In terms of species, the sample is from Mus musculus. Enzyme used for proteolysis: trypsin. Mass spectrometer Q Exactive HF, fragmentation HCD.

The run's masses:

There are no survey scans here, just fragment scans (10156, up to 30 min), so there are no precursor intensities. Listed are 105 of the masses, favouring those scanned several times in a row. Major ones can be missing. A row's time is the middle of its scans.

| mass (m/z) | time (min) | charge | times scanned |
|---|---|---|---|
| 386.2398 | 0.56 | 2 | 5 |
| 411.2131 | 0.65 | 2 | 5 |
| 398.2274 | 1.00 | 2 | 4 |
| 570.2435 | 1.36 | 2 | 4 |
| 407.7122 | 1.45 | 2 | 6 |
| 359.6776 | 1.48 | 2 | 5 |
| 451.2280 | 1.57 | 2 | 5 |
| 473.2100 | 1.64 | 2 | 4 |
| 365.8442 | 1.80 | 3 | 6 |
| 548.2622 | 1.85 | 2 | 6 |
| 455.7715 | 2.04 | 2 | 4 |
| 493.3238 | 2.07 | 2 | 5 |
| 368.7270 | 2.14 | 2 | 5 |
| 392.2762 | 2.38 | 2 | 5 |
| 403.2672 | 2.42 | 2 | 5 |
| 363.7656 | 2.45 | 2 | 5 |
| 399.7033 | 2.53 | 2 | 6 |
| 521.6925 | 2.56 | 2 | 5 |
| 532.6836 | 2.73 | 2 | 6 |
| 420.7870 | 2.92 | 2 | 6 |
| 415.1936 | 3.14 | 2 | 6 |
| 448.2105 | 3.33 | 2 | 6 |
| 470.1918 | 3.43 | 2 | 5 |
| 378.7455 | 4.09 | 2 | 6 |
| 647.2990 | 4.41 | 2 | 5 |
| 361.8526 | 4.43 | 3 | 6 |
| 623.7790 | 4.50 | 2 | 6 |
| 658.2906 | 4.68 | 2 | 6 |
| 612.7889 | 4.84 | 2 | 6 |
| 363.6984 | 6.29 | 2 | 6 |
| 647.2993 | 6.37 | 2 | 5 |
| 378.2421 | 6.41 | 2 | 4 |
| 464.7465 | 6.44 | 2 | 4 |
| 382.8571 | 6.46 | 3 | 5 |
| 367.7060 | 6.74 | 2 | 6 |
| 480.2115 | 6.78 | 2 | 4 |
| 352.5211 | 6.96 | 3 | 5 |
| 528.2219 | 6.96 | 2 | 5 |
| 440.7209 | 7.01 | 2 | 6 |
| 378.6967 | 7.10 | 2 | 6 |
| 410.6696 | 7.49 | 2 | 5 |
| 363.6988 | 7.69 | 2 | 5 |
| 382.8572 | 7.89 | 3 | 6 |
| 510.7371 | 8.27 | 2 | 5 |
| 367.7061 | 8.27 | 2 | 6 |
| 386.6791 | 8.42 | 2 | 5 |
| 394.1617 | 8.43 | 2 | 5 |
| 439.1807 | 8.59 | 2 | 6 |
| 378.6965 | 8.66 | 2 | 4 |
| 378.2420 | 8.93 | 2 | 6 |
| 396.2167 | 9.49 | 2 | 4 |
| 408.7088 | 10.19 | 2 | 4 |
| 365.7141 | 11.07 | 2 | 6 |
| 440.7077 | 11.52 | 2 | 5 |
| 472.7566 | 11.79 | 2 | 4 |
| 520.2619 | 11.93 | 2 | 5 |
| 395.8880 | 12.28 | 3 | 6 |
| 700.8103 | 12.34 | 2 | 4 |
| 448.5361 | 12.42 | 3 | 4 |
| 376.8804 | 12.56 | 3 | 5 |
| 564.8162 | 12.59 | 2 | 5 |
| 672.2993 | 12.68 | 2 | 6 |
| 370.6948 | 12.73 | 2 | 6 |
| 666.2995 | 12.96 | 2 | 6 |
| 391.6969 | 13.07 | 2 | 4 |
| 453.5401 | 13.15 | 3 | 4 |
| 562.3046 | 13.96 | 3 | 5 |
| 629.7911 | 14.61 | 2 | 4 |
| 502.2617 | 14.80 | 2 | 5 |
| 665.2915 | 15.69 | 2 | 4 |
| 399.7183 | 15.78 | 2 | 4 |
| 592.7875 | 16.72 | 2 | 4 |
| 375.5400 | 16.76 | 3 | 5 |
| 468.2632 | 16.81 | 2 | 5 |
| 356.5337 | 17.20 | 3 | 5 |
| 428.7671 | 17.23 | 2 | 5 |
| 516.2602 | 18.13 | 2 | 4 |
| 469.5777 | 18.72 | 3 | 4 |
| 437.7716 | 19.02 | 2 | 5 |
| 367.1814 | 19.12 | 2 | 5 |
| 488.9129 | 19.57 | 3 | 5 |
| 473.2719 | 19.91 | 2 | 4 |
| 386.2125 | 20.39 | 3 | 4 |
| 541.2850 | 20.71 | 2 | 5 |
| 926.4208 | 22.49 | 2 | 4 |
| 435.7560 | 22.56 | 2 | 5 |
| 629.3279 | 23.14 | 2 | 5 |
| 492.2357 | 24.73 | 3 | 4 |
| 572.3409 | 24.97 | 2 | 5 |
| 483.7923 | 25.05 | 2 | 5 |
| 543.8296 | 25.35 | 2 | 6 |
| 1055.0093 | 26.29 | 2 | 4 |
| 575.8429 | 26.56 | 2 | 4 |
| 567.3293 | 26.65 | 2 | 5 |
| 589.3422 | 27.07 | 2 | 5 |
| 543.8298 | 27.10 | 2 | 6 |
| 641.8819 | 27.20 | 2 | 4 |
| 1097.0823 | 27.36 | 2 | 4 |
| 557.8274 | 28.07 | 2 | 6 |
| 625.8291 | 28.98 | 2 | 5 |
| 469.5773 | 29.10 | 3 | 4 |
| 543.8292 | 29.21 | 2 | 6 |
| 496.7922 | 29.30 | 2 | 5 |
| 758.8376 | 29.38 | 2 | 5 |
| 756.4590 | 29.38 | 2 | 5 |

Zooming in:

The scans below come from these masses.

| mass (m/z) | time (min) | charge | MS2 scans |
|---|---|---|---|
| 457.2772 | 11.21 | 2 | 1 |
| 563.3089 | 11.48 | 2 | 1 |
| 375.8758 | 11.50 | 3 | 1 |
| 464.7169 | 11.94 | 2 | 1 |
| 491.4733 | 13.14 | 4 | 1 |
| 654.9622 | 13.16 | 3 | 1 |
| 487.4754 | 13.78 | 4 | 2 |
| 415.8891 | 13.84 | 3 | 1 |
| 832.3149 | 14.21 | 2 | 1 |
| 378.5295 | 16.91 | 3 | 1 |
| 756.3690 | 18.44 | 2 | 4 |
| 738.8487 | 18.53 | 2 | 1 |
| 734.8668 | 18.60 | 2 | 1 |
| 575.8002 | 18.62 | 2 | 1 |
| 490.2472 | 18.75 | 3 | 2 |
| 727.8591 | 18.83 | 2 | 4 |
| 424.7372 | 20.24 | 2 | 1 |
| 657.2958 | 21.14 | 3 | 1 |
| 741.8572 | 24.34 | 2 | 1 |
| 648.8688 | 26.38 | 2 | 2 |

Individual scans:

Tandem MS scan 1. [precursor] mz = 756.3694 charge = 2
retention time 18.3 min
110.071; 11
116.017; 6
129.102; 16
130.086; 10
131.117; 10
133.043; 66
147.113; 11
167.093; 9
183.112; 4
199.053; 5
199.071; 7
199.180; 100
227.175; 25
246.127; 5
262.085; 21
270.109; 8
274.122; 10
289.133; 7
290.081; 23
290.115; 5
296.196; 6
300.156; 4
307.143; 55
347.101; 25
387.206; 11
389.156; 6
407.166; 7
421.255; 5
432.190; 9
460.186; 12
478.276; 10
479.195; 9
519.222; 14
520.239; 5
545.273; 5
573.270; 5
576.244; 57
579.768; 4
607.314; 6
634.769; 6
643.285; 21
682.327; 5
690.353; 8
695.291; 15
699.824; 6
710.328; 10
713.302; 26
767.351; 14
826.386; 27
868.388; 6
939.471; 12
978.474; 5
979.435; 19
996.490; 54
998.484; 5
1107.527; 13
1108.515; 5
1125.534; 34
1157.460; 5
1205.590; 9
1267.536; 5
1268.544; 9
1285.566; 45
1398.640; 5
Ranked matches:
#1 LLC(+57.02)EGLLHPD(+57.02)C(+57.02)K: leaning, 70%
Labelled peaks: 199.180 is a2, 133.043 is immonium C(cam), 576.244 is y4, 307.143 is y2, 996.490 is y8, 1285.566 is y10, 1125.534 is y9, 826.386 is y6, 713.302 is y5, 347.101 is internal C(+57.02)EG, 227.175 is b2, 290.081 is internal C(+57.02)E, 643.285 is y10(2+), 262.085 is internal C(+57.02)E-CO, 129.102 is y1-H2O, 695.291 is y5-H2O, 1107.527 is y9-H2O, 939.471 is y7, 460.186 is internal LC(+57.02)EG, 387.206 is b3, 110.071 is immonium H, 147.113 is y1, 130.086 is y1-NH3, 274.122 is internal LC(+57.02), 1268.544 is y10-NH3, 1205.590 is b10, 479.195 is y3, 270.109 is internal PD(+57.02), 407.166 is internal HPD(+57.02), 289.133 is y2-H2O, 699.824 is y11(2+), 634.769 is y10-NH3(2+), 978.474 is y8-H2O, 1108.515 is y9-NH3, 545.273 is a5, 421.255 is internal GLLH, 290.115 is y2-NH3, 1398.640 is y11, 573.270 is b5, 246.127 is internal LC(+57.02)-CO, 300.156 is internal EGL

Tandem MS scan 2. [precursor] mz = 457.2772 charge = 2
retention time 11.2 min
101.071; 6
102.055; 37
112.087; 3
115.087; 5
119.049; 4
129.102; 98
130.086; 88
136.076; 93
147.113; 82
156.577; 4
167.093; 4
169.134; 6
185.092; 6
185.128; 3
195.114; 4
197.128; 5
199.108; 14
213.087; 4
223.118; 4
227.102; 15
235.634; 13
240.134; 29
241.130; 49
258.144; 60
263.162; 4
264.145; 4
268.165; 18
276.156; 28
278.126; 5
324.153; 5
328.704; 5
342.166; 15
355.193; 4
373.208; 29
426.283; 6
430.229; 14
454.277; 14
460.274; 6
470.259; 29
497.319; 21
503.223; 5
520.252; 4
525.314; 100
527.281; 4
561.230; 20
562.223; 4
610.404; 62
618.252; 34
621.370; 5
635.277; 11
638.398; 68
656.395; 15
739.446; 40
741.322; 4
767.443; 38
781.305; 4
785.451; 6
Ranked matches:
#1 TRPVALEK: confident, 98%
Labelled peaks: 525.314 is b5, 129.102 is y1-H2O, 130.086 is y1-NH3, 147.113 is y1, 638.398 is b6, 610.404 is a6, 258.144 is y2-H2O, 241.130 is b2-NH3, 739.446 is a7, 767.443 is b7, 102.055 is immonium E, 276.156 is y2, 497.319 is a5, 268.165 is internal PVA, 656.395 is y6, 454.277 is b4, 460.274 is y4, 426.283 is a4, 169.134 is internal PV-CO, 197.128 is internal PV, 328.704 is y6(2+), 621.370 is b6-NH3, 263.162 is b5(2+), 185.128 is internal AL, 112.087 is immonium R-NH3

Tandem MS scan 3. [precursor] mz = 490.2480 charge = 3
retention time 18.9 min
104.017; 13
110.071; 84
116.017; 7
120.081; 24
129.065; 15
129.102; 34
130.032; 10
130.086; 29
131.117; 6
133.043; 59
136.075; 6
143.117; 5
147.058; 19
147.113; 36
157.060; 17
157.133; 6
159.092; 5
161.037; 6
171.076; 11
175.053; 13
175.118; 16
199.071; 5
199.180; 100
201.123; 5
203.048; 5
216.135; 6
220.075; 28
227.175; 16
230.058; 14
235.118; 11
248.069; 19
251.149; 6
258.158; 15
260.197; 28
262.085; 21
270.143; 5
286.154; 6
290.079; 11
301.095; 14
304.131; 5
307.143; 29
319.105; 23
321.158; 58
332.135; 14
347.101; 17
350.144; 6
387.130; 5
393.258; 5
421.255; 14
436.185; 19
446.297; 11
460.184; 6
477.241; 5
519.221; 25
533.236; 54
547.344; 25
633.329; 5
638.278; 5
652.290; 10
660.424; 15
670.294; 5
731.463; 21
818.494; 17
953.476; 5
Ranked matches:
#1 LLC(+57.02)EGLLHPDC(+71.04)K: fairly confident, 90%
Labelled peaks: 199.180 is a2, 110.071 is immonium H, 133.043 is immonium C(cam), 321.158 is y2, 533.236 is y4, 147.113 is y1, 129.102 is y1-H2O, 130.086 is y1-NH3, 436.185 is y3, 347.101 is internal C(+57.02)EG, 227.175 is b2, 421.255 is internal GLLH, 652.290 is y5-H2O, 350.144 is internal HPD, 460.184 is internal LC(+57.02)EG, 387.130 is internal PDC(+71.04), 477.241 is y8(2+), 670.294 is y5, 304.131 is y2-NH3, 953.476 is y8

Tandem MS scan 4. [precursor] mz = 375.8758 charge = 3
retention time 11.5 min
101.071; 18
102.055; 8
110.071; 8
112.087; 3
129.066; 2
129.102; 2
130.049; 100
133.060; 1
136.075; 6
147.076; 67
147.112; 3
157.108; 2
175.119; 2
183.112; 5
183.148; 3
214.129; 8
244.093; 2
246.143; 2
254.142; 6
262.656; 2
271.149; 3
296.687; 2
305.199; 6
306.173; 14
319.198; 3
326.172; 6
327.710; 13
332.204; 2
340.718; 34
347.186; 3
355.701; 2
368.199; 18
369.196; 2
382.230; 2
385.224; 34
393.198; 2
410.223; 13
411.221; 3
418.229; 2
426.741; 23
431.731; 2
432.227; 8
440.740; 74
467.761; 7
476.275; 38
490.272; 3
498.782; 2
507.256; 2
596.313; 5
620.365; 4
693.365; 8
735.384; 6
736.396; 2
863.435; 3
Ranked matches:
#1 RGGRPLDQVQ: confident, 99%
Labelled peaks: 130.049 is y1-NH3, 440.740 is b8(2+), 147.076 is y1, 101.071 is immonium Q, 368.199 is b7-NH3(2+), 410.223 is b4-NH3, 432.227 is b8-NH3(2+), 214.129 is b2, 326.172 is internal PLD, 254.142 is b5-NH3(2+), 735.384 is b7-NH3, 620.365 is b6-NH3, 319.198 is b6(2+), 863.435 is b8-NH3, 490.272 is b9(2+), 112.087 is immonium R-NH3, 271.149 is b3, 244.093 is internal DQ, 431.731 is b8-H2O(2+), 246.143 is y2, 262.656 is b5(2+), 129.066 is y1-H2O

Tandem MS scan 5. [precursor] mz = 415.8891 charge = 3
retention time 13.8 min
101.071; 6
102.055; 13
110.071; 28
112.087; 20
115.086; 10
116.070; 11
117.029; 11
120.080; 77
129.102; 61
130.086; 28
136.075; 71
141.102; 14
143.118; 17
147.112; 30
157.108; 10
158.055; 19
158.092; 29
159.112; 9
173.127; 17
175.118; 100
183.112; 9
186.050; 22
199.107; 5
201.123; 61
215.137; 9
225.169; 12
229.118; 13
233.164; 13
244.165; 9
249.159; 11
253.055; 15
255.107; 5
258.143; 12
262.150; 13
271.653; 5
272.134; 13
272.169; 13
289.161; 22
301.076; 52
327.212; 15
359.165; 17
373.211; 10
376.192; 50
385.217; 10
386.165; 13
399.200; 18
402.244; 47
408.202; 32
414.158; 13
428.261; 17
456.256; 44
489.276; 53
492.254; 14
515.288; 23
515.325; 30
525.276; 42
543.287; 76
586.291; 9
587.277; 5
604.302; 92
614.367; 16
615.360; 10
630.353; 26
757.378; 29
Ranked matches:
#1 RLGESVDLNSR: confident, 99%
Labelled peaks: 175.118 is y1, 604.302 is y5, 543.287 is b5, 489.276 is y4, 376.192 is y3, 456.256 is b4, 525.276 is b5-H2O, 158.092 is y1-NH3, 757.378 is b7, 515.288 is a5, 112.087 is immonium R-NH3, 359.165 is y3-NH3, 428.261 is a4, 327.212 is b3, 102.055 is immonium E, 262.150 is y2, 157.108 is y1-H2O, 586.291 is y5-H2O, 587.277 is y5-NH3

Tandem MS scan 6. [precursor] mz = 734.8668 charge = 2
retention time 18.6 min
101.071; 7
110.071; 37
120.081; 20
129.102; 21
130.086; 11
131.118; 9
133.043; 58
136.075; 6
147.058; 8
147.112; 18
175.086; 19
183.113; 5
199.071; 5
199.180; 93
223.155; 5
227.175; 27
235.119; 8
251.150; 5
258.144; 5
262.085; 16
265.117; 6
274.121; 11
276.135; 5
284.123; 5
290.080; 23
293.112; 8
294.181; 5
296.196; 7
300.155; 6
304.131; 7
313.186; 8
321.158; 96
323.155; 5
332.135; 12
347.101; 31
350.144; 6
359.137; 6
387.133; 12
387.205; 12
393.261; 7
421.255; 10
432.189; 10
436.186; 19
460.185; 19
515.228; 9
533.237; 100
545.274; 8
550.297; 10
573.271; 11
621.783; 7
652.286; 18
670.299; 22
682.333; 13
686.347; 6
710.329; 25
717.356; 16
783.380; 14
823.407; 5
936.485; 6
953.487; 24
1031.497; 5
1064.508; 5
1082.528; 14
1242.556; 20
The same neutral mass as scan 3, at another charge and at about the same time. Shared peaks include scan 3's b2, y1, y2, y3, y4, y5 and y8.
Ranked matches:
#1 LLC(+57.02)EGLLHPDC(+71.04)K: fairly confident, 90%
Labelled peaks: 533.237 is y4, 321.158 is y2, 199.180 is a2, 133.043 is immonium C(cam), 110.071 is immonium H, 347.101 is internal C(+57.02)EG, 227.175 is b2, 953.487 is y8, 290.080 is internal C(+57.02)E, 670.299 is y5, 129.102 is y1-H2O, 1242.556 is y10, 436.186 is y3, 460.185 is internal LC(+57.02)EG, 652.286 is y5-H2O, 147.112 is y1, 262.085 is internal C(+57.02)E-CO, 1082.528 is y9, 783.380 is y6, 387.133 is internal PDC(+71.04), 387.205 is b3, 274.121 is internal LC(+57.02), 130.086 is y1-NH3, 573.271 is b5, 421.255 is internal GLLH, 515.228 is y4-H2O, 545.274 is a5, 235.119 is internal HP, 621.783 is y10(2+), 304.131 is y2-NH3, 350.144 is internal HPD, 686.347 is b6, 300.155 is internal EGL, 251.150 is internal LH, 1064.508 is y9-H2O, 223.155 is internal LH-CO

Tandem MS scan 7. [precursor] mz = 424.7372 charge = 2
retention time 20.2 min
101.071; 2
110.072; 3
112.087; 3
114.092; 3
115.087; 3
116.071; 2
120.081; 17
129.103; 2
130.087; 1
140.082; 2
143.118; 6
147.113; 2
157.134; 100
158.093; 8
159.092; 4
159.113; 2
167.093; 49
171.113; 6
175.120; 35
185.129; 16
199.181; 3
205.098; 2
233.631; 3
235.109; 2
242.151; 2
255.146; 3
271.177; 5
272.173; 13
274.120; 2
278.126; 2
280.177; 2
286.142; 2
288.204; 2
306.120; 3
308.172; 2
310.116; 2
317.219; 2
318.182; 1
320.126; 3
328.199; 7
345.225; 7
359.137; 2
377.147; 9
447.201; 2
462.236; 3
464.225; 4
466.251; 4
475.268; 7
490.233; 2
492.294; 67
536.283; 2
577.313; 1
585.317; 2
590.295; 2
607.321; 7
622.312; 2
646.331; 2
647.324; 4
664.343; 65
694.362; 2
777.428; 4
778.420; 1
Ranked matches:
#1 ALGDFGIR: fairly confident, 90%
Labelled peaks: 157.134 is a2, 492.294 is y4, 664.343 is y6, 175.120 is y1, 120.081 is immonium F, 185.129 is b2, 377.147 is internal GDFG, 158.093 is y1-NH3, 345.225 is y3, 607.321 is y5, 328.199 is y3-NH3, 475.268 is y4-NH3, 143.118 is internal LG-CO, 171.113 is internal LG, 271.177 is y2-NH3, 777.428 is y7, 320.126 is internal GDF, 112.087 is immonium R-NH3, 288.204 is y2, 286.142 is internal LGD, 205.098 is internal FG, 646.331 is y6-H2O, 590.295 is y5-NH3, 242.151 is b3, 318.182 is internal FGI

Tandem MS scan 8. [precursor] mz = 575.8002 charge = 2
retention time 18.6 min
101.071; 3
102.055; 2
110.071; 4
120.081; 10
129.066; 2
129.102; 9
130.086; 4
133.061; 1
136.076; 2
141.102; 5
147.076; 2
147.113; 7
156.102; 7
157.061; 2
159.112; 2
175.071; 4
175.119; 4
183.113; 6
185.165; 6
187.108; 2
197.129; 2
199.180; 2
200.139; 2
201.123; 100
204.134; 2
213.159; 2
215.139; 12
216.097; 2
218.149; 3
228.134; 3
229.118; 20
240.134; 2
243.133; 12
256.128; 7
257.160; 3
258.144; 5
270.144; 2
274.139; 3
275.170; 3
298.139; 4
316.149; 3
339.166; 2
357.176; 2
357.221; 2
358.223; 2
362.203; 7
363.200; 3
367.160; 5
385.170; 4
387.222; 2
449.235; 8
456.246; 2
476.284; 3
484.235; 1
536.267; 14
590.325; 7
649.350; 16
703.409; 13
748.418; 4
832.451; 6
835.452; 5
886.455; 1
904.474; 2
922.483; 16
Ranked matches:
#1 DISSVLSSSQK: confident, 99%
Labelled peaks: 201.123 is a2, 229.118 is b2, 922.483 is y9, 649.350 is y6, 536.267 is y5, 129.102 is y1-H2O, 449.235 is y4, 147.113 is y1, 362.203 is y3, 256.128 is internal SSV-H2O, 185.165 is internal VL-CO, 835.452 is y8, 258.144 is y2-NH3, 748.418 is y7, 298.139 is b3-H2O, 385.170 is b4-H2O, 175.071 is internal SS, 130.086 is y1-NH3, 274.139 is internal SSV, 275.170 is y2, 316.149 is b3, 257.160 is y2-H2O, 101.071 is immonium Q, 147.076 is internal SS-CO, 216.097 is internal SQ, 157.061 is internal SS-H2O, 213.159 is internal VL, 187.108 is internal SV, 159.112 is internal SV-CO, 904.474 is y9-H2O, 387.222 is internal ISSV, 484.235 is b5-H2O

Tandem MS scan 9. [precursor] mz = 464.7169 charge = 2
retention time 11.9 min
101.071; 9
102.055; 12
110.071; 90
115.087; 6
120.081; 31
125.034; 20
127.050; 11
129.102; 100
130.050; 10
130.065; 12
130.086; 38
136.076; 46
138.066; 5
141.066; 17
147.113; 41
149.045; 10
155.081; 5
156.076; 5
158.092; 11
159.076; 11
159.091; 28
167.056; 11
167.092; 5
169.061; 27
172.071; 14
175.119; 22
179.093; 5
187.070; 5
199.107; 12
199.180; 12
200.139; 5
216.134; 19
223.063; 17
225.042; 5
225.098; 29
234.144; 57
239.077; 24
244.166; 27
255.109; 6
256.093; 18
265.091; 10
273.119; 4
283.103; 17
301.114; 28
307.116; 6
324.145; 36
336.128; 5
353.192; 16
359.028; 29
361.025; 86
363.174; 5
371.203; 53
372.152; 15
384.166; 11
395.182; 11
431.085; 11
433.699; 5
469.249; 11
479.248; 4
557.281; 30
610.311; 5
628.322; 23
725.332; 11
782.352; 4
Ranked matches:
#1 (+27.99)-TGNAWHSK: fairly confident, 90%
Labelled peaks: 129.102 is y1-H2O, 110.071 is immonium H, 234.144 is y2, 371.203 is y3, 147.113 is y1, 130.086 is y1-NH3, 324.145 is internal WH, 557.281 is y4, 225.098 is internal HS, 159.091 is immonium W, 301.114 is b3, 169.061 is b2-H2O, 628.322 is y5, 216.134 is y2-H2O, 283.103 is b3-H2O, 353.192 is y3-H2O, 372.152 is b4, 172.071 is internal GN, 102.055 is a1, 725.332 is y6-NH3, 395.182 is internal AWH, 159.076 is a2, 130.050 is b1, 610.311 is y5-H2O, 363.174 is y6-NH3(2+), 187.070 is b2, 782.352 is y7-NH3, 273.119 is a3

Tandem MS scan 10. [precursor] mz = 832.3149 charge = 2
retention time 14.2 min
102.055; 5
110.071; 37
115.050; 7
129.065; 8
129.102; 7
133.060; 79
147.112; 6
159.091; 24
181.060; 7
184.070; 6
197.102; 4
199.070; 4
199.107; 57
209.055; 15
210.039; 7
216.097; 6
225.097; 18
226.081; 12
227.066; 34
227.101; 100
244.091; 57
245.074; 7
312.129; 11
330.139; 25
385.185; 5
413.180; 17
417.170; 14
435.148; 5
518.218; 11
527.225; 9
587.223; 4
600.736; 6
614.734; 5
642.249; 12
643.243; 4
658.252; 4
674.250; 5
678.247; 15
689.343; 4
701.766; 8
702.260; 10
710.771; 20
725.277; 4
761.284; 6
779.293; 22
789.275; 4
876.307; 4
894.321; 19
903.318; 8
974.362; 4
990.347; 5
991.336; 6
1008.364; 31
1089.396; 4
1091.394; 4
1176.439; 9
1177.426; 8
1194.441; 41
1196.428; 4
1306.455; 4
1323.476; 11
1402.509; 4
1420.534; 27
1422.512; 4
Ranked matches:
#1 DQPEWNDTC(+57.02)TSHSS: confident, 99%
Labelled peaks: 227.101 is internal PE, 244.091 is b2, 199.107 is internal PE-CO, 1194.441 is y10, 110.071 is immonium H, 227.066 is b2-NH3, 1008.364 is y9, 1420.534 is y12, 330.139 is y3, 159.091 is immonium W, 779.293 is y7, 710.771 is y12(2+), 894.321 is y8, 225.097 is internal SH, 413.180 is internal PEW, 678.247 is y6, 417.170 is y4, 226.081 is b2-H2O, 642.249 is internal PEWND, 518.218 is y5, 312.129 is y3-H2O, 1323.476 is y11, 702.260 is y12-NH3(2+), 1176.439 is y10-H2O, 527.225 is internal PEWN, 701.766 is y12-H2O(2+), 216.097 is a2, 761.284 is y7-H2O, 991.336 is y9-NH3, 102.055 is immonium E, 990.347 is y9-H2O, 1306.455 is y11-NH3, 876.307 is y8-H2O, 197.102 is internal SH-CO

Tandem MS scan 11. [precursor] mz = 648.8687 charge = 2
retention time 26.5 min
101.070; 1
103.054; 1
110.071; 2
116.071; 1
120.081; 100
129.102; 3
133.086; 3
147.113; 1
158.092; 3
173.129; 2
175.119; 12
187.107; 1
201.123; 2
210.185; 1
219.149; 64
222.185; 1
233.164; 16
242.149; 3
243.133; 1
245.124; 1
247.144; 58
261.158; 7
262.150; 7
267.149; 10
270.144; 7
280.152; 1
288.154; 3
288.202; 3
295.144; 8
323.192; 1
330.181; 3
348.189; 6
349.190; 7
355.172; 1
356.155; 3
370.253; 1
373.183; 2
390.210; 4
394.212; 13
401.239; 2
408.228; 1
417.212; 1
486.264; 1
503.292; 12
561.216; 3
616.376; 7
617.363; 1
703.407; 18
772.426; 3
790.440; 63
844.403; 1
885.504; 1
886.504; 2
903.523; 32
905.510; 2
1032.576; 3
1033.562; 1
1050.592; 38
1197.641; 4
Ranked matches:
#1 VFFLSSLLQSR: confident, 99%
Labelled peaks: 120.081 is immonium F, 219.149 is a2, 790.440 is y7, 247.144 is b2, 1050.592 is y9, 903.523 is y8, 703.407 is y6, 233.164 is internal FL-CO, 394.212 is b3, 175.119 is y1, 503.292 is y4, 267.149 is internal FF-CO, 295.144 is internal FF, 616.376 is y5, 261.158 is internal FL, 262.150 is y2, 270.144 is internal LSS-H2O, 348.189 is internal FLS, 390.210 is y3, 288.154 is internal LSS, 242.149 is internal LQ, 158.092 is y1-NH3, 772.426 is y7-H2O, 330.181 is internal FLS-H2O, 1032.576 is y9-H2O, 886.504 is y8-NH3, 373.183 is y3-NH3, 201.123 is internal LS, 173.129 is internal LS-CO, 401.239 is internal LSSL, 1033.562 is y9-NH3, 885.504 is y8-H2O, 245.124 is y2-NH3, 486.264 is y4-NH3, 101.070 is immonium Q, 408.228 is internal FFL

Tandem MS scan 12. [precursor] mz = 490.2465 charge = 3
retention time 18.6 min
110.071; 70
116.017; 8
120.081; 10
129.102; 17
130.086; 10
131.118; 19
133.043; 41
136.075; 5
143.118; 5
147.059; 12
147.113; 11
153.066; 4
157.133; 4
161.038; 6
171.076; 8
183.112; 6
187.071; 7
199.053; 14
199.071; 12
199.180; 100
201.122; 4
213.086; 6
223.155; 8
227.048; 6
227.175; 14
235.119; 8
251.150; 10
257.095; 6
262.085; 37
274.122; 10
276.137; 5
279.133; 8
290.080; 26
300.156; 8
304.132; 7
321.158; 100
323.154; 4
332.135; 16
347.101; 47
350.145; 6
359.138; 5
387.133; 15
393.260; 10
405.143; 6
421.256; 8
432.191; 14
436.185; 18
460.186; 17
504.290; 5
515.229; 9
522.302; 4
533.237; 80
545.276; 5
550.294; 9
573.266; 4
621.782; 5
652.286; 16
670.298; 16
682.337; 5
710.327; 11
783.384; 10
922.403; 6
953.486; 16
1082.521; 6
The same neutral mass as scan 6, in a different charge state and at about the same time. Shared peaks include that scan's y2, y3, y4, y5, y6, y8, y9 and y10(2+).
Ranked matches:
#1 LLC(+57.02)EGLLHPDC(+71.04)K: fairly confident, 90%
Labelled peaks: 199.180 is a2, 321.158 is y2, 533.237 is y4, 110.071 is immonium H, 347.101 is internal C(+57.02)EG, 133.043 is immonium C(cam), 262.085 is internal C(+57.02)E-CO, 290.080 is internal C(+57.02)E, 436.185 is y3, 460.186 is internal LC(+57.02)EG, 129.102 is y1-H2O, 953.486 is y8, 652.286 is y5-H2O, 670.298 is y5, 387.133 is internal PDC(+71.04), 227.175 is b2, 147.113 is y1, 251.150 is internal LH, 130.086 is y1-NH3, 274.122 is internal LC(+57.02), 783.384 is y6, 515.229 is y4-H2O, 300.156 is internal EGL, 421.256 is internal GLLH, 235.119 is internal HP, 223.155 is internal LH-CO, 187.071 is internal EG, 304.132 is y2-NH3, 350.145 is internal HPD, 1082.521 is y9, 213.086 is internal PD, 621.782 is y10(2+), 545.276 is a5, 573.266 is b5

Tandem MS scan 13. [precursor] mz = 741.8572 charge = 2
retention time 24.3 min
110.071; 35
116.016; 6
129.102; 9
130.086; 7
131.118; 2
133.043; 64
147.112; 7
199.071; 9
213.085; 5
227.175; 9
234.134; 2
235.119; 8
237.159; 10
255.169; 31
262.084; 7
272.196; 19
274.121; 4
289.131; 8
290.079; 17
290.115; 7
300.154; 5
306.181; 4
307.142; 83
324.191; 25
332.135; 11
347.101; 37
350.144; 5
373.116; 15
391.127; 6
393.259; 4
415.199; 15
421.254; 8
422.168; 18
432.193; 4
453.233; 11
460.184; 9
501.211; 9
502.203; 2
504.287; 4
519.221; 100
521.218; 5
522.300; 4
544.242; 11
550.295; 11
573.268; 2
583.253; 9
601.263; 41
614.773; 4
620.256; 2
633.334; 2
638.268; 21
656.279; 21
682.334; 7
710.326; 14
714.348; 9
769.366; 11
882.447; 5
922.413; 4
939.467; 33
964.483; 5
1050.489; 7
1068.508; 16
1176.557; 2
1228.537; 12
Ranked matches:
#1 (+27.99)-LLC(+57.02)EGLLHPDC(+57.02)K: fairly confident, 90%
Labelled peaks: 519.221 is y4, 307.142 is y2, 133.043 is immonium C(cam), 601.263 is b5, 347.101 is internal C(+57.02)EG, 110.071 is immonium H, 939.467 is y8, 255.169 is b2, 638.268 is y5-H2O, 656.279 is y5, 422.168 is y3, 290.079 is internal C(+57.02)E, 1068.508 is y9, 373.116 is internal PDC(+57.02), 415.199 is b3, 1228.537 is y10, 769.366 is y6, 544.242 is b4, 237.159 is b2-H2O, 460.184 is internal LC(+57.02)EG, 714.348 is b6, 583.253 is b5-H2O, 129.102 is y1-H2O, 227.175 is a2, 501.211 is y4-H2O, 235.119 is internal HP, 289.131 is y2-H2O, 421.254 is internal GLLH, 147.112 is y1, 262.084 is internal C(+57.02)E-CO, 1050.489 is y9-H2O, 130.086 is y1-NH3, 290.115 is y2-NH3, 213.085 is internal PD, 964.483 is b8, 300.154 is internal EGL, 882.447 is y7, 350.144 is internal HPD, 614.773 is y10(2+), 274.121 is internal LC(+57.02), 1176.557 is b10, 573.268 is a5

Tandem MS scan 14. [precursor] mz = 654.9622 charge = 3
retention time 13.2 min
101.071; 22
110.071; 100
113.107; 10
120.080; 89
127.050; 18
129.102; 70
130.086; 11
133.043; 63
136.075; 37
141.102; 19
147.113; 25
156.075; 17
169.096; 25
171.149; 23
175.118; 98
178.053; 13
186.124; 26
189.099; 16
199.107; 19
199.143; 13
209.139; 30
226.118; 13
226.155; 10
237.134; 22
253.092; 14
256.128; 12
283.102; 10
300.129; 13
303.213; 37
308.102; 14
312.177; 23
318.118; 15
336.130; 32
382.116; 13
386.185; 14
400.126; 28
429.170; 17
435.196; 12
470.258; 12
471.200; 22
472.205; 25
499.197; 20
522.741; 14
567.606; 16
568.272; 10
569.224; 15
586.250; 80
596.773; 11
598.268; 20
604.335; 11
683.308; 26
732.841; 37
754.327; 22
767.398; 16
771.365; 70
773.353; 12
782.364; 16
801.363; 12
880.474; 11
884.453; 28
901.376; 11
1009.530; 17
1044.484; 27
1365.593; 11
Ranked matches:
#1 M(+15.99)DHVVSSFC(+57.02)IK(+57.02)NC(+57.02)HR: fairly confident, 90%
Labelled peaks: 110.071 is immonium H, 175.118 is y1, 120.080 is immonium F, 586.250 is y4, 771.365 is y5, 133.043 is immonium C(cam), 732.841 is y11(2+), 336.130 is b3-CH4SO, 209.139 is internal HV-CO, 400.126 is b3, 884.453 is y6, 1044.484 is y7, 683.308 is y10(2+), 472.205 is y3, 312.177 is y2, 171.149 is internal VV-CO, 237.134 is internal HV, 754.327 is b7-H2O, 471.200 is a4, 598.268 is b5, 499.197 is b4, 567.606 is y13(3+), 569.224 is y4-NH3, 386.185 is y5(2+), 522.741 is y7(2+), 253.092 is internal DH, 199.143 is internal VV, 382.116 is b3-H2O, 435.196 is b4-CH4SO, 1365.593 is y10, 901.376 is b8-H2O

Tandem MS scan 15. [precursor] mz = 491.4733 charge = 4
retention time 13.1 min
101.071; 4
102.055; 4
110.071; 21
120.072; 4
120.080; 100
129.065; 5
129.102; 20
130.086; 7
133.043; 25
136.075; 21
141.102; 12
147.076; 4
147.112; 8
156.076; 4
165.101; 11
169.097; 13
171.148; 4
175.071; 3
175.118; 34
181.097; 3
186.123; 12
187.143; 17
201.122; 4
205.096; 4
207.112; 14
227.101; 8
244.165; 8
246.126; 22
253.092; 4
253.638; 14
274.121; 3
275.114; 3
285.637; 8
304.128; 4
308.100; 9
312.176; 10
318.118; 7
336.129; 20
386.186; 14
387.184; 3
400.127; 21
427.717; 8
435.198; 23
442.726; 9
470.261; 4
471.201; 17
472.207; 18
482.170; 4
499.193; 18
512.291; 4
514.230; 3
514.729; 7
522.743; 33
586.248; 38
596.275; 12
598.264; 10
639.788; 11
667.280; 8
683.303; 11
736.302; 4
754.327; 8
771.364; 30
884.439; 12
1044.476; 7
Same neutral mass as scan 14, in a different charge state and at about the same time. Shared peaks include scan 14's y3, y4, y5, y5(2+), y6, y7, y7(2+) and y10(2+).
Ranked matches:
#1 M(+15.99)DHVVSSFC(+57.02)IK(+57.02)NC(+57.02)HR: fairly confident, 85%
Labelled peaks: 120.080 is immonium F, 586.248 is y4, 175.118 is y1, 522.743 is y7(2+), 771.364 is y5, 133.043 is immonium C(cam), 435.198 is b4-CH4SO, 246.126 is internal C(+57.02)I-CO, 400.127 is b3, 110.071 is immonium H, 336.129 is b3-CH4SO, 472.207 is y3, 499.193 is b4, 471.201 is a4, 386.186 is y5(2+), 884.439 is y6, 596.275 is y8(2+), 683.303 is y10(2+), 639.788 is y9(2+), 312.176 is y2, 598.264 is b5, 442.726 is y6(2+), 667.280 is b6-H2O, 1044.476 is y7, 147.076 is internal SS-CO, 253.092 is internal DH, 482.170 is internal SSFC(+57.02), 274.121 is internal C(+57.02)I, 514.230 is y7-NH3(2+), 175.071 is internal SS

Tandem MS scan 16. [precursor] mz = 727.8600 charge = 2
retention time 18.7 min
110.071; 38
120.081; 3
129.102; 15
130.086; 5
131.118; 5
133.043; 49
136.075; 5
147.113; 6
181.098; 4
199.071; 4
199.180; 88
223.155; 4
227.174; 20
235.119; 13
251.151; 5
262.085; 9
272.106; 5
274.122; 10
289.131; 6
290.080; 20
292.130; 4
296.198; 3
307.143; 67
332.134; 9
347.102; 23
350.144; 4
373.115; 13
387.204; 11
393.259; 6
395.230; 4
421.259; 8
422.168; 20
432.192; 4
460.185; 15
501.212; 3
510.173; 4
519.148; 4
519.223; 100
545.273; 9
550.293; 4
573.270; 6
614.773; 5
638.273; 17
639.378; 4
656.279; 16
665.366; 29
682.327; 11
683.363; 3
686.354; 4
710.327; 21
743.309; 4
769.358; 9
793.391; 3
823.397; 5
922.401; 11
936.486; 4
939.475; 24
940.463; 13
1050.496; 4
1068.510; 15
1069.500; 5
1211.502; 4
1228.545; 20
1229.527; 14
Against scan 12, this peptide measures about 14.01 Da lighter. Recurring here: that scan's b2, b5 and y1. Moved by the same mass: scan 12's y2 to 307.143, y3 to 422.168, y4 to 519.223, y5 to 656.279, y6 to 769.358.
Ranked matches:
#1 LLC(+57.02)EGLLHPDC(+57.02)K: confident, 99%
Labelled peaks: 519.223 is y4, 199.180 is a2, 307.143 is y2, 133.043 is immonium C(cam), 110.071 is immonium H, 939.475 is y8, 347.102 is internal C(+57.02)EG, 1228.545 is y10, 227.174 is b2, 422.168 is y3, 290.080 is internal C(+57.02)E, 638.273 is y5-H2O, 656.279 is y5, 460.185 is internal LC(+57.02)EG, 129.102 is y1-H2O, 1068.510 is y9, 373.115 is internal PDC(+57.02), 235.119 is internal HP, 387.204 is b3, 274.122 is internal LC(+57.02), 769.358 is y6, 545.273 is a5, 262.085 is internal C(+57.02)E-CO, 289.131 is y2-H2O, 573.270 is b5, 147.113 is y1, 614.773 is y10(2+), 251.151 is internal LH, 130.086 is y1-NH3, 1211.502 is y10-NH3, 510.173 is internal HPDC(+57.02), 350.144 is internal HPD, 686.354 is b6, 223.155 is internal LH-CO, 1050.496 is y9-H2O, 936.486 is b8, 501.212 is y4-H2O

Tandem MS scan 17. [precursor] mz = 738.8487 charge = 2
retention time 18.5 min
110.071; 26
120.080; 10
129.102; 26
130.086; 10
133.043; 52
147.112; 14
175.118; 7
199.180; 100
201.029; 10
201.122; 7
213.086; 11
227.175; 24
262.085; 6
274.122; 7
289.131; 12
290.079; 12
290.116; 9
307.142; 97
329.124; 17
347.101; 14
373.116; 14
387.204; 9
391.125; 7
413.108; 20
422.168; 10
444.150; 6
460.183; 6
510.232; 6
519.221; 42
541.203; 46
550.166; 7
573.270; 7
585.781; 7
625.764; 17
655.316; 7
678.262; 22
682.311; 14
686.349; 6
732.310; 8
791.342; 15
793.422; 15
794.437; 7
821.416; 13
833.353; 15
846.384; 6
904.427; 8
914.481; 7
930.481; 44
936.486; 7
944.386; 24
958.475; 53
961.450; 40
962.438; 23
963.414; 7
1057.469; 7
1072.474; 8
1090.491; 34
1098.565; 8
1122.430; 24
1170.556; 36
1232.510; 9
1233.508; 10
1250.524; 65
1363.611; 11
Compared with scan 16, the neutral mass is about 21.98 Da heavier. Recurring here: scan 16's b2, b3, b5, b6, b8, y1 and y2. Shifted by that mass: that scan's y3 to 444.150, y4 to 541.203, y5 to 678.262, y6 to 791.342, y8 to 961.450.
Ranked matches:
#1 LLC(+57.02)EGLLHPDC(+57.02)K plus a sodium ion in place of a proton (+21.982 Da), site not determined: fairly confident, 90%
Labelled peaks: 199.180 is a2, 307.142 is y2, 1250.524 is y10, 133.043 is immonium C(cam), 541.203 is y4, 961.450 is y8, 1170.556 is b10, 1090.491 is y9, 129.102 is y1-H2O, 110.071 is immonium H, 227.175 is b2, 678.262 is y5, 625.764 is y10(2+), 791.342 is y6, 682.311 is y11(2+), 147.112 is y1, 347.101 is internal C(+57.02)EG, 289.131 is y2-H2O, 290.079 is internal C(+57.02)E, 1363.611 is y11, 130.086 is y1-NH3, 1233.508 is y10-NH3, 290.116 is y2-NH3, 1232.510 is y10-H2O, 387.204 is b3, 1072.474 is y9-H2O, 904.427 is y7, 573.270 is b5, 585.781 is b10(2+), 274.122 is internal LC(+57.02), 936.486 is b8, 262.085 is internal C(+57.02)E-CO, 686.349 is b6, 444.150 is y3, 460.183 is internal LC(+57.02)EG

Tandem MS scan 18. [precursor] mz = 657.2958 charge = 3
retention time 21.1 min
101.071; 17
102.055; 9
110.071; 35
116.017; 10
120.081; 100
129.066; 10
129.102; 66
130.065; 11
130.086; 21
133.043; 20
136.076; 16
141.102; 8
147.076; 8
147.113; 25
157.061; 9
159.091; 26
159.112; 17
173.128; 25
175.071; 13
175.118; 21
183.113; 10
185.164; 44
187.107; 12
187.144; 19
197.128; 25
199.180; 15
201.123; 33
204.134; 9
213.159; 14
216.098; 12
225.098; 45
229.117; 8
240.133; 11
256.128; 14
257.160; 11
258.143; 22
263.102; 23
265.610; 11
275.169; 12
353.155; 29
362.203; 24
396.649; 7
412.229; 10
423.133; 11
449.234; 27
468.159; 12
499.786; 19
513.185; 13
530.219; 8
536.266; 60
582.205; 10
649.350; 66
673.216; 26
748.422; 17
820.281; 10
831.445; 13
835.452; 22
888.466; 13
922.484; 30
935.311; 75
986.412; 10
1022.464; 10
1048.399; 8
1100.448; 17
Compared with scan 8, the neutral mass is about 819.28 Da heavier. The peaks in common include scan 8's y2, y3, y4, y5, y6, y7, y8 and y9. Moved by the same mass: scan 8's b2 to 1048.399 (b8 here).
Ranked matches:
#1 SHQC(+57.02)C(+57.02)FDISSVLSSSQK: confident, 99%
Labelled peaks: 120.081 is immonium F, 935.311 is b7, 129.102 is y1-H2O, 649.350 is y6, 536.266 is y5, 225.098 is b2, 185.164 is internal VL-CO, 110.071 is immonium H, 201.123 is internal IS, 922.484 is y9, 353.155 is b3, 449.234 is y4, 673.216 is b5, 147.113 is y1, 173.128 is internal IS-CO, 362.203 is y3, 263.102 is internal FD, 835.452 is y8, 258.143 is y2-NH3, 130.086 is y1-NH3, 133.043 is immonium C(cam), 101.071 is immonium Q, 159.112 is internal SV-CO, 748.422 is y7, 213.159 is internal VL, 513.185 is b4, 175.071 is internal SS, 275.169 is y2, 468.159 is b7(2+), 216.098 is internal SQ, 187.107 is internal SV, 257.160 is y2-H2O, 423.133 is internal C(+57.02)FD, 820.281 is b6, 183.113 is internal IS-H2O, 157.061 is internal SS-H2O, 1048.399 is b8, 229.117 is internal DI, 147.076 is internal SS-CO

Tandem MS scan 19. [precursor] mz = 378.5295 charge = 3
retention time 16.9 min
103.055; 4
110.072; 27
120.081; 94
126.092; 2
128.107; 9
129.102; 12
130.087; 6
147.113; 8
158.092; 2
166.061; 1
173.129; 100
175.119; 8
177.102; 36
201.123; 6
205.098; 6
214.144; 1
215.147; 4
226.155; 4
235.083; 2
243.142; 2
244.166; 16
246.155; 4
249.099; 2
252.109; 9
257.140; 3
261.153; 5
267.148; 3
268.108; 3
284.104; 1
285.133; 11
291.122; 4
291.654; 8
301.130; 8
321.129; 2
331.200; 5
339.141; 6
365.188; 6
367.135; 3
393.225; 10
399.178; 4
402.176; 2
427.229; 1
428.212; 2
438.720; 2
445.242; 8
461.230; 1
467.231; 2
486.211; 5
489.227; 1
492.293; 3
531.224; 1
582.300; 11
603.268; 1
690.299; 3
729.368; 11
Ranked matches:
#1 SLGFFHNSPK: confident, 99%
Labelled peaks: 173.129 is a2, 120.081 is immonium F, 177.102 is internal GF-CO, 110.072 is immonium H, 244.166 is y2, 129.102 is y1-H2O, 582.300 is y5, 285.133 is internal FH, 729.368 is y6, 252.109 is internal HN, 147.113 is y1, 291.654 is y5(2+), 445.242 is y4, 365.188 is y6(2+), 130.087 is y1-NH3, 201.123 is b2, 339.141 is internal HNS, 205.098 is internal GF, 331.200 is y3, 486.211 is internal FHNS, 399.178 is internal FHN, 226.155 is y2-H2O, 257.140 is internal FH-CO, 467.231 is y8(2+), 428.212 is y4-NH3, 321.129 is internal HNS-H2O, 438.720 is y7(2+), 489.227 is internal GFFH, 427.229 is y4-H2O

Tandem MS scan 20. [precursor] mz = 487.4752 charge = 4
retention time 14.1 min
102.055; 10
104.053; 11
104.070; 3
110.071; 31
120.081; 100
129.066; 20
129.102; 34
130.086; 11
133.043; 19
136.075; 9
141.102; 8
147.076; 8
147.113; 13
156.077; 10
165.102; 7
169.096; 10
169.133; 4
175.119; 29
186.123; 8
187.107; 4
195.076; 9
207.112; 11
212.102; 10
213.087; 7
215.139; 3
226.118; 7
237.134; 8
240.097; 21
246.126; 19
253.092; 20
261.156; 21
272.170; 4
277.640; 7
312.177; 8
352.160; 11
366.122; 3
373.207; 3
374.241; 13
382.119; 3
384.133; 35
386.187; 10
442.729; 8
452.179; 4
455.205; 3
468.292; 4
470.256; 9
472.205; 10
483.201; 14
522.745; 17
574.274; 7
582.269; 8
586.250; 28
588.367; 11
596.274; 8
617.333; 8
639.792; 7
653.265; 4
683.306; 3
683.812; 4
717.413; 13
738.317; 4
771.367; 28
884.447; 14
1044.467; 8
Compared with scan 15, the neutral mass is about 15.99 Da lighter. Recurring here: that scan's y5, y5(2+), y6, y6(2+), y7(2+), y8(2+), y9(2+) and y10(2+). Shifted by that mass: that scan's b3 to 384.133, b4 to 483.201, b5 to 582.269.
Ranked matches:
#1 MDHVVSSFC(+57.02)IK(+57.02)NC(+57.02)HR: fairly confident, 90%
Labelled peaks: 120.081 is immonium F, 384.133 is b3, 110.071 is immonium H, 175.119 is y1, 771.367 is y5, 586.250 is y4, 253.092 is internal DH, 133.043 is immonium C(cam), 522.745 is y7(2+), 483.201 is b4, 884.447 is y6, 104.053 is immonium M, 352.160 is internal DHV, 169.096 is internal VS-H2O, 472.205 is y3, 386.187 is y5(2+), 596.274 is y8(2+), 582.269 is b5, 237.134 is internal HV, 312.177 is y2, 442.729 is y6(2+), 639.792 is y9(2+), 738.317 is b7-H2O, 683.812 is y10(2+) isotope, 187.107 is internal VS, 683.306 is y10(2+), 373.207 is internal VVSS, 455.205 is a4, 366.122 is b3-H2O

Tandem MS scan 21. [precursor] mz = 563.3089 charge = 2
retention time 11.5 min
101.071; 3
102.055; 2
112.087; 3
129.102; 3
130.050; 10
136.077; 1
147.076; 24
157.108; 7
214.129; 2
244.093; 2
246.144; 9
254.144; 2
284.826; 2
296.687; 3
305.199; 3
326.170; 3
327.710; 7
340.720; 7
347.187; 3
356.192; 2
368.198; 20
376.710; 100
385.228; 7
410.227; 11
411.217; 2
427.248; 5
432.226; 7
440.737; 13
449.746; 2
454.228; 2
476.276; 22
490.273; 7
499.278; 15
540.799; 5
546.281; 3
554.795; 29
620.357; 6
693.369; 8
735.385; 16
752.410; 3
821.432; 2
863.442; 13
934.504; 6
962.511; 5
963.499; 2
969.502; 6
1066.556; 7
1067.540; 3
Same neutral mass as scan 4, at another charge and at about the same time. Shared peaks include that scan's b2, b8(2+), b9(2+), y1 and y2.
Ranked matches:
#1 RGGRPLDQVQ: confident, 99%
Labelled peaks: 376.710 is b7(2+), 554.795 is precursor-NH3(2+), 147.076 is y1, 368.198 is b7-NH3(2+), 735.385 is b7-NH3, 440.737 is b8(2+), 863.442 is b8-NH3, 410.227 is b4-NH3, 130.050 is y1-NH3, 246.144 is y2, 432.226 is b8-NH3(2+), 490.273 is b9(2+), 620.357 is b6-NH3, 969.502 is y9, 427.248 is b4, 962.511 is b9-NH3, 101.071 is immonium Q, 752.410 is b7, 326.170 is internal PLD, 112.087 is immonium R-NH3, 454.228 is internal PLDQ, 214.129 is b2, 254.144 is b5-NH3(2+), 244.093 is internal DQ, 356.192 is y3-H2O

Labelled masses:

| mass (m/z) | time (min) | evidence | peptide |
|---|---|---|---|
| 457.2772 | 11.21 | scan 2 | TRPVALEK |
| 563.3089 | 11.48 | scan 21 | RGGRPLDQVQ |
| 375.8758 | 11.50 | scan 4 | RGGRPLDQVQ |
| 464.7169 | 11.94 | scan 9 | (+27.99)-TGNAWHSK |
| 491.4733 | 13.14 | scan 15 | M(+15.99)DHVVSSFC(+57.02)IK(+57.02)NC(+57.02)HR |
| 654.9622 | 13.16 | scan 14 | M(+15.99)DHVVSSFC(+57.02)IK(+57.02)NC(+57.02)HR |
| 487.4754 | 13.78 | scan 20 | MDHVVSSFC(+57.02)IK(+57.02)NC(+57.02)HR |
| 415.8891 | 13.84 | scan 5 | RLGESVDLNSR |
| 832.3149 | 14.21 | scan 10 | DQPEWNDTC(+57.02)TSHSS |
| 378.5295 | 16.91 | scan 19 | SLGFFHNSPK |
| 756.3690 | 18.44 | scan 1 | LLC(+57.02)EGLLHPD(+57.02)C(+57.02)K (uncertain) |
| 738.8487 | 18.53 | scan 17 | LLC(+57.02)EGLLHPDC(+57.02)K, carrying a sodium ion in place of a proton (+21.982 Da) at an undetermined site |
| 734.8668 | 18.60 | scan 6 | LLC(+57.02)EGLLHPDC(+71.04)K |
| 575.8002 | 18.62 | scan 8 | DISSVLSSSQK |
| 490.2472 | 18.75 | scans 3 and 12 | LLC(+57.02)EGLLHPDC(+71.04)K |
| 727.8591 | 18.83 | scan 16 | LLC(+57.02)EGLLHPDC(+57.02)K |
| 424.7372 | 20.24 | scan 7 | ALGDFGIR |
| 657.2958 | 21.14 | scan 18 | SHQC(+57.02)C(+57.02)FDISSVLSSSQK |
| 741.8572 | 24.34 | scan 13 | (+27.99)-LLC(+57.02)EGLLHPDC(+57.02)K |
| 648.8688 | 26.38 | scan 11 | VFFLSSLLQSR |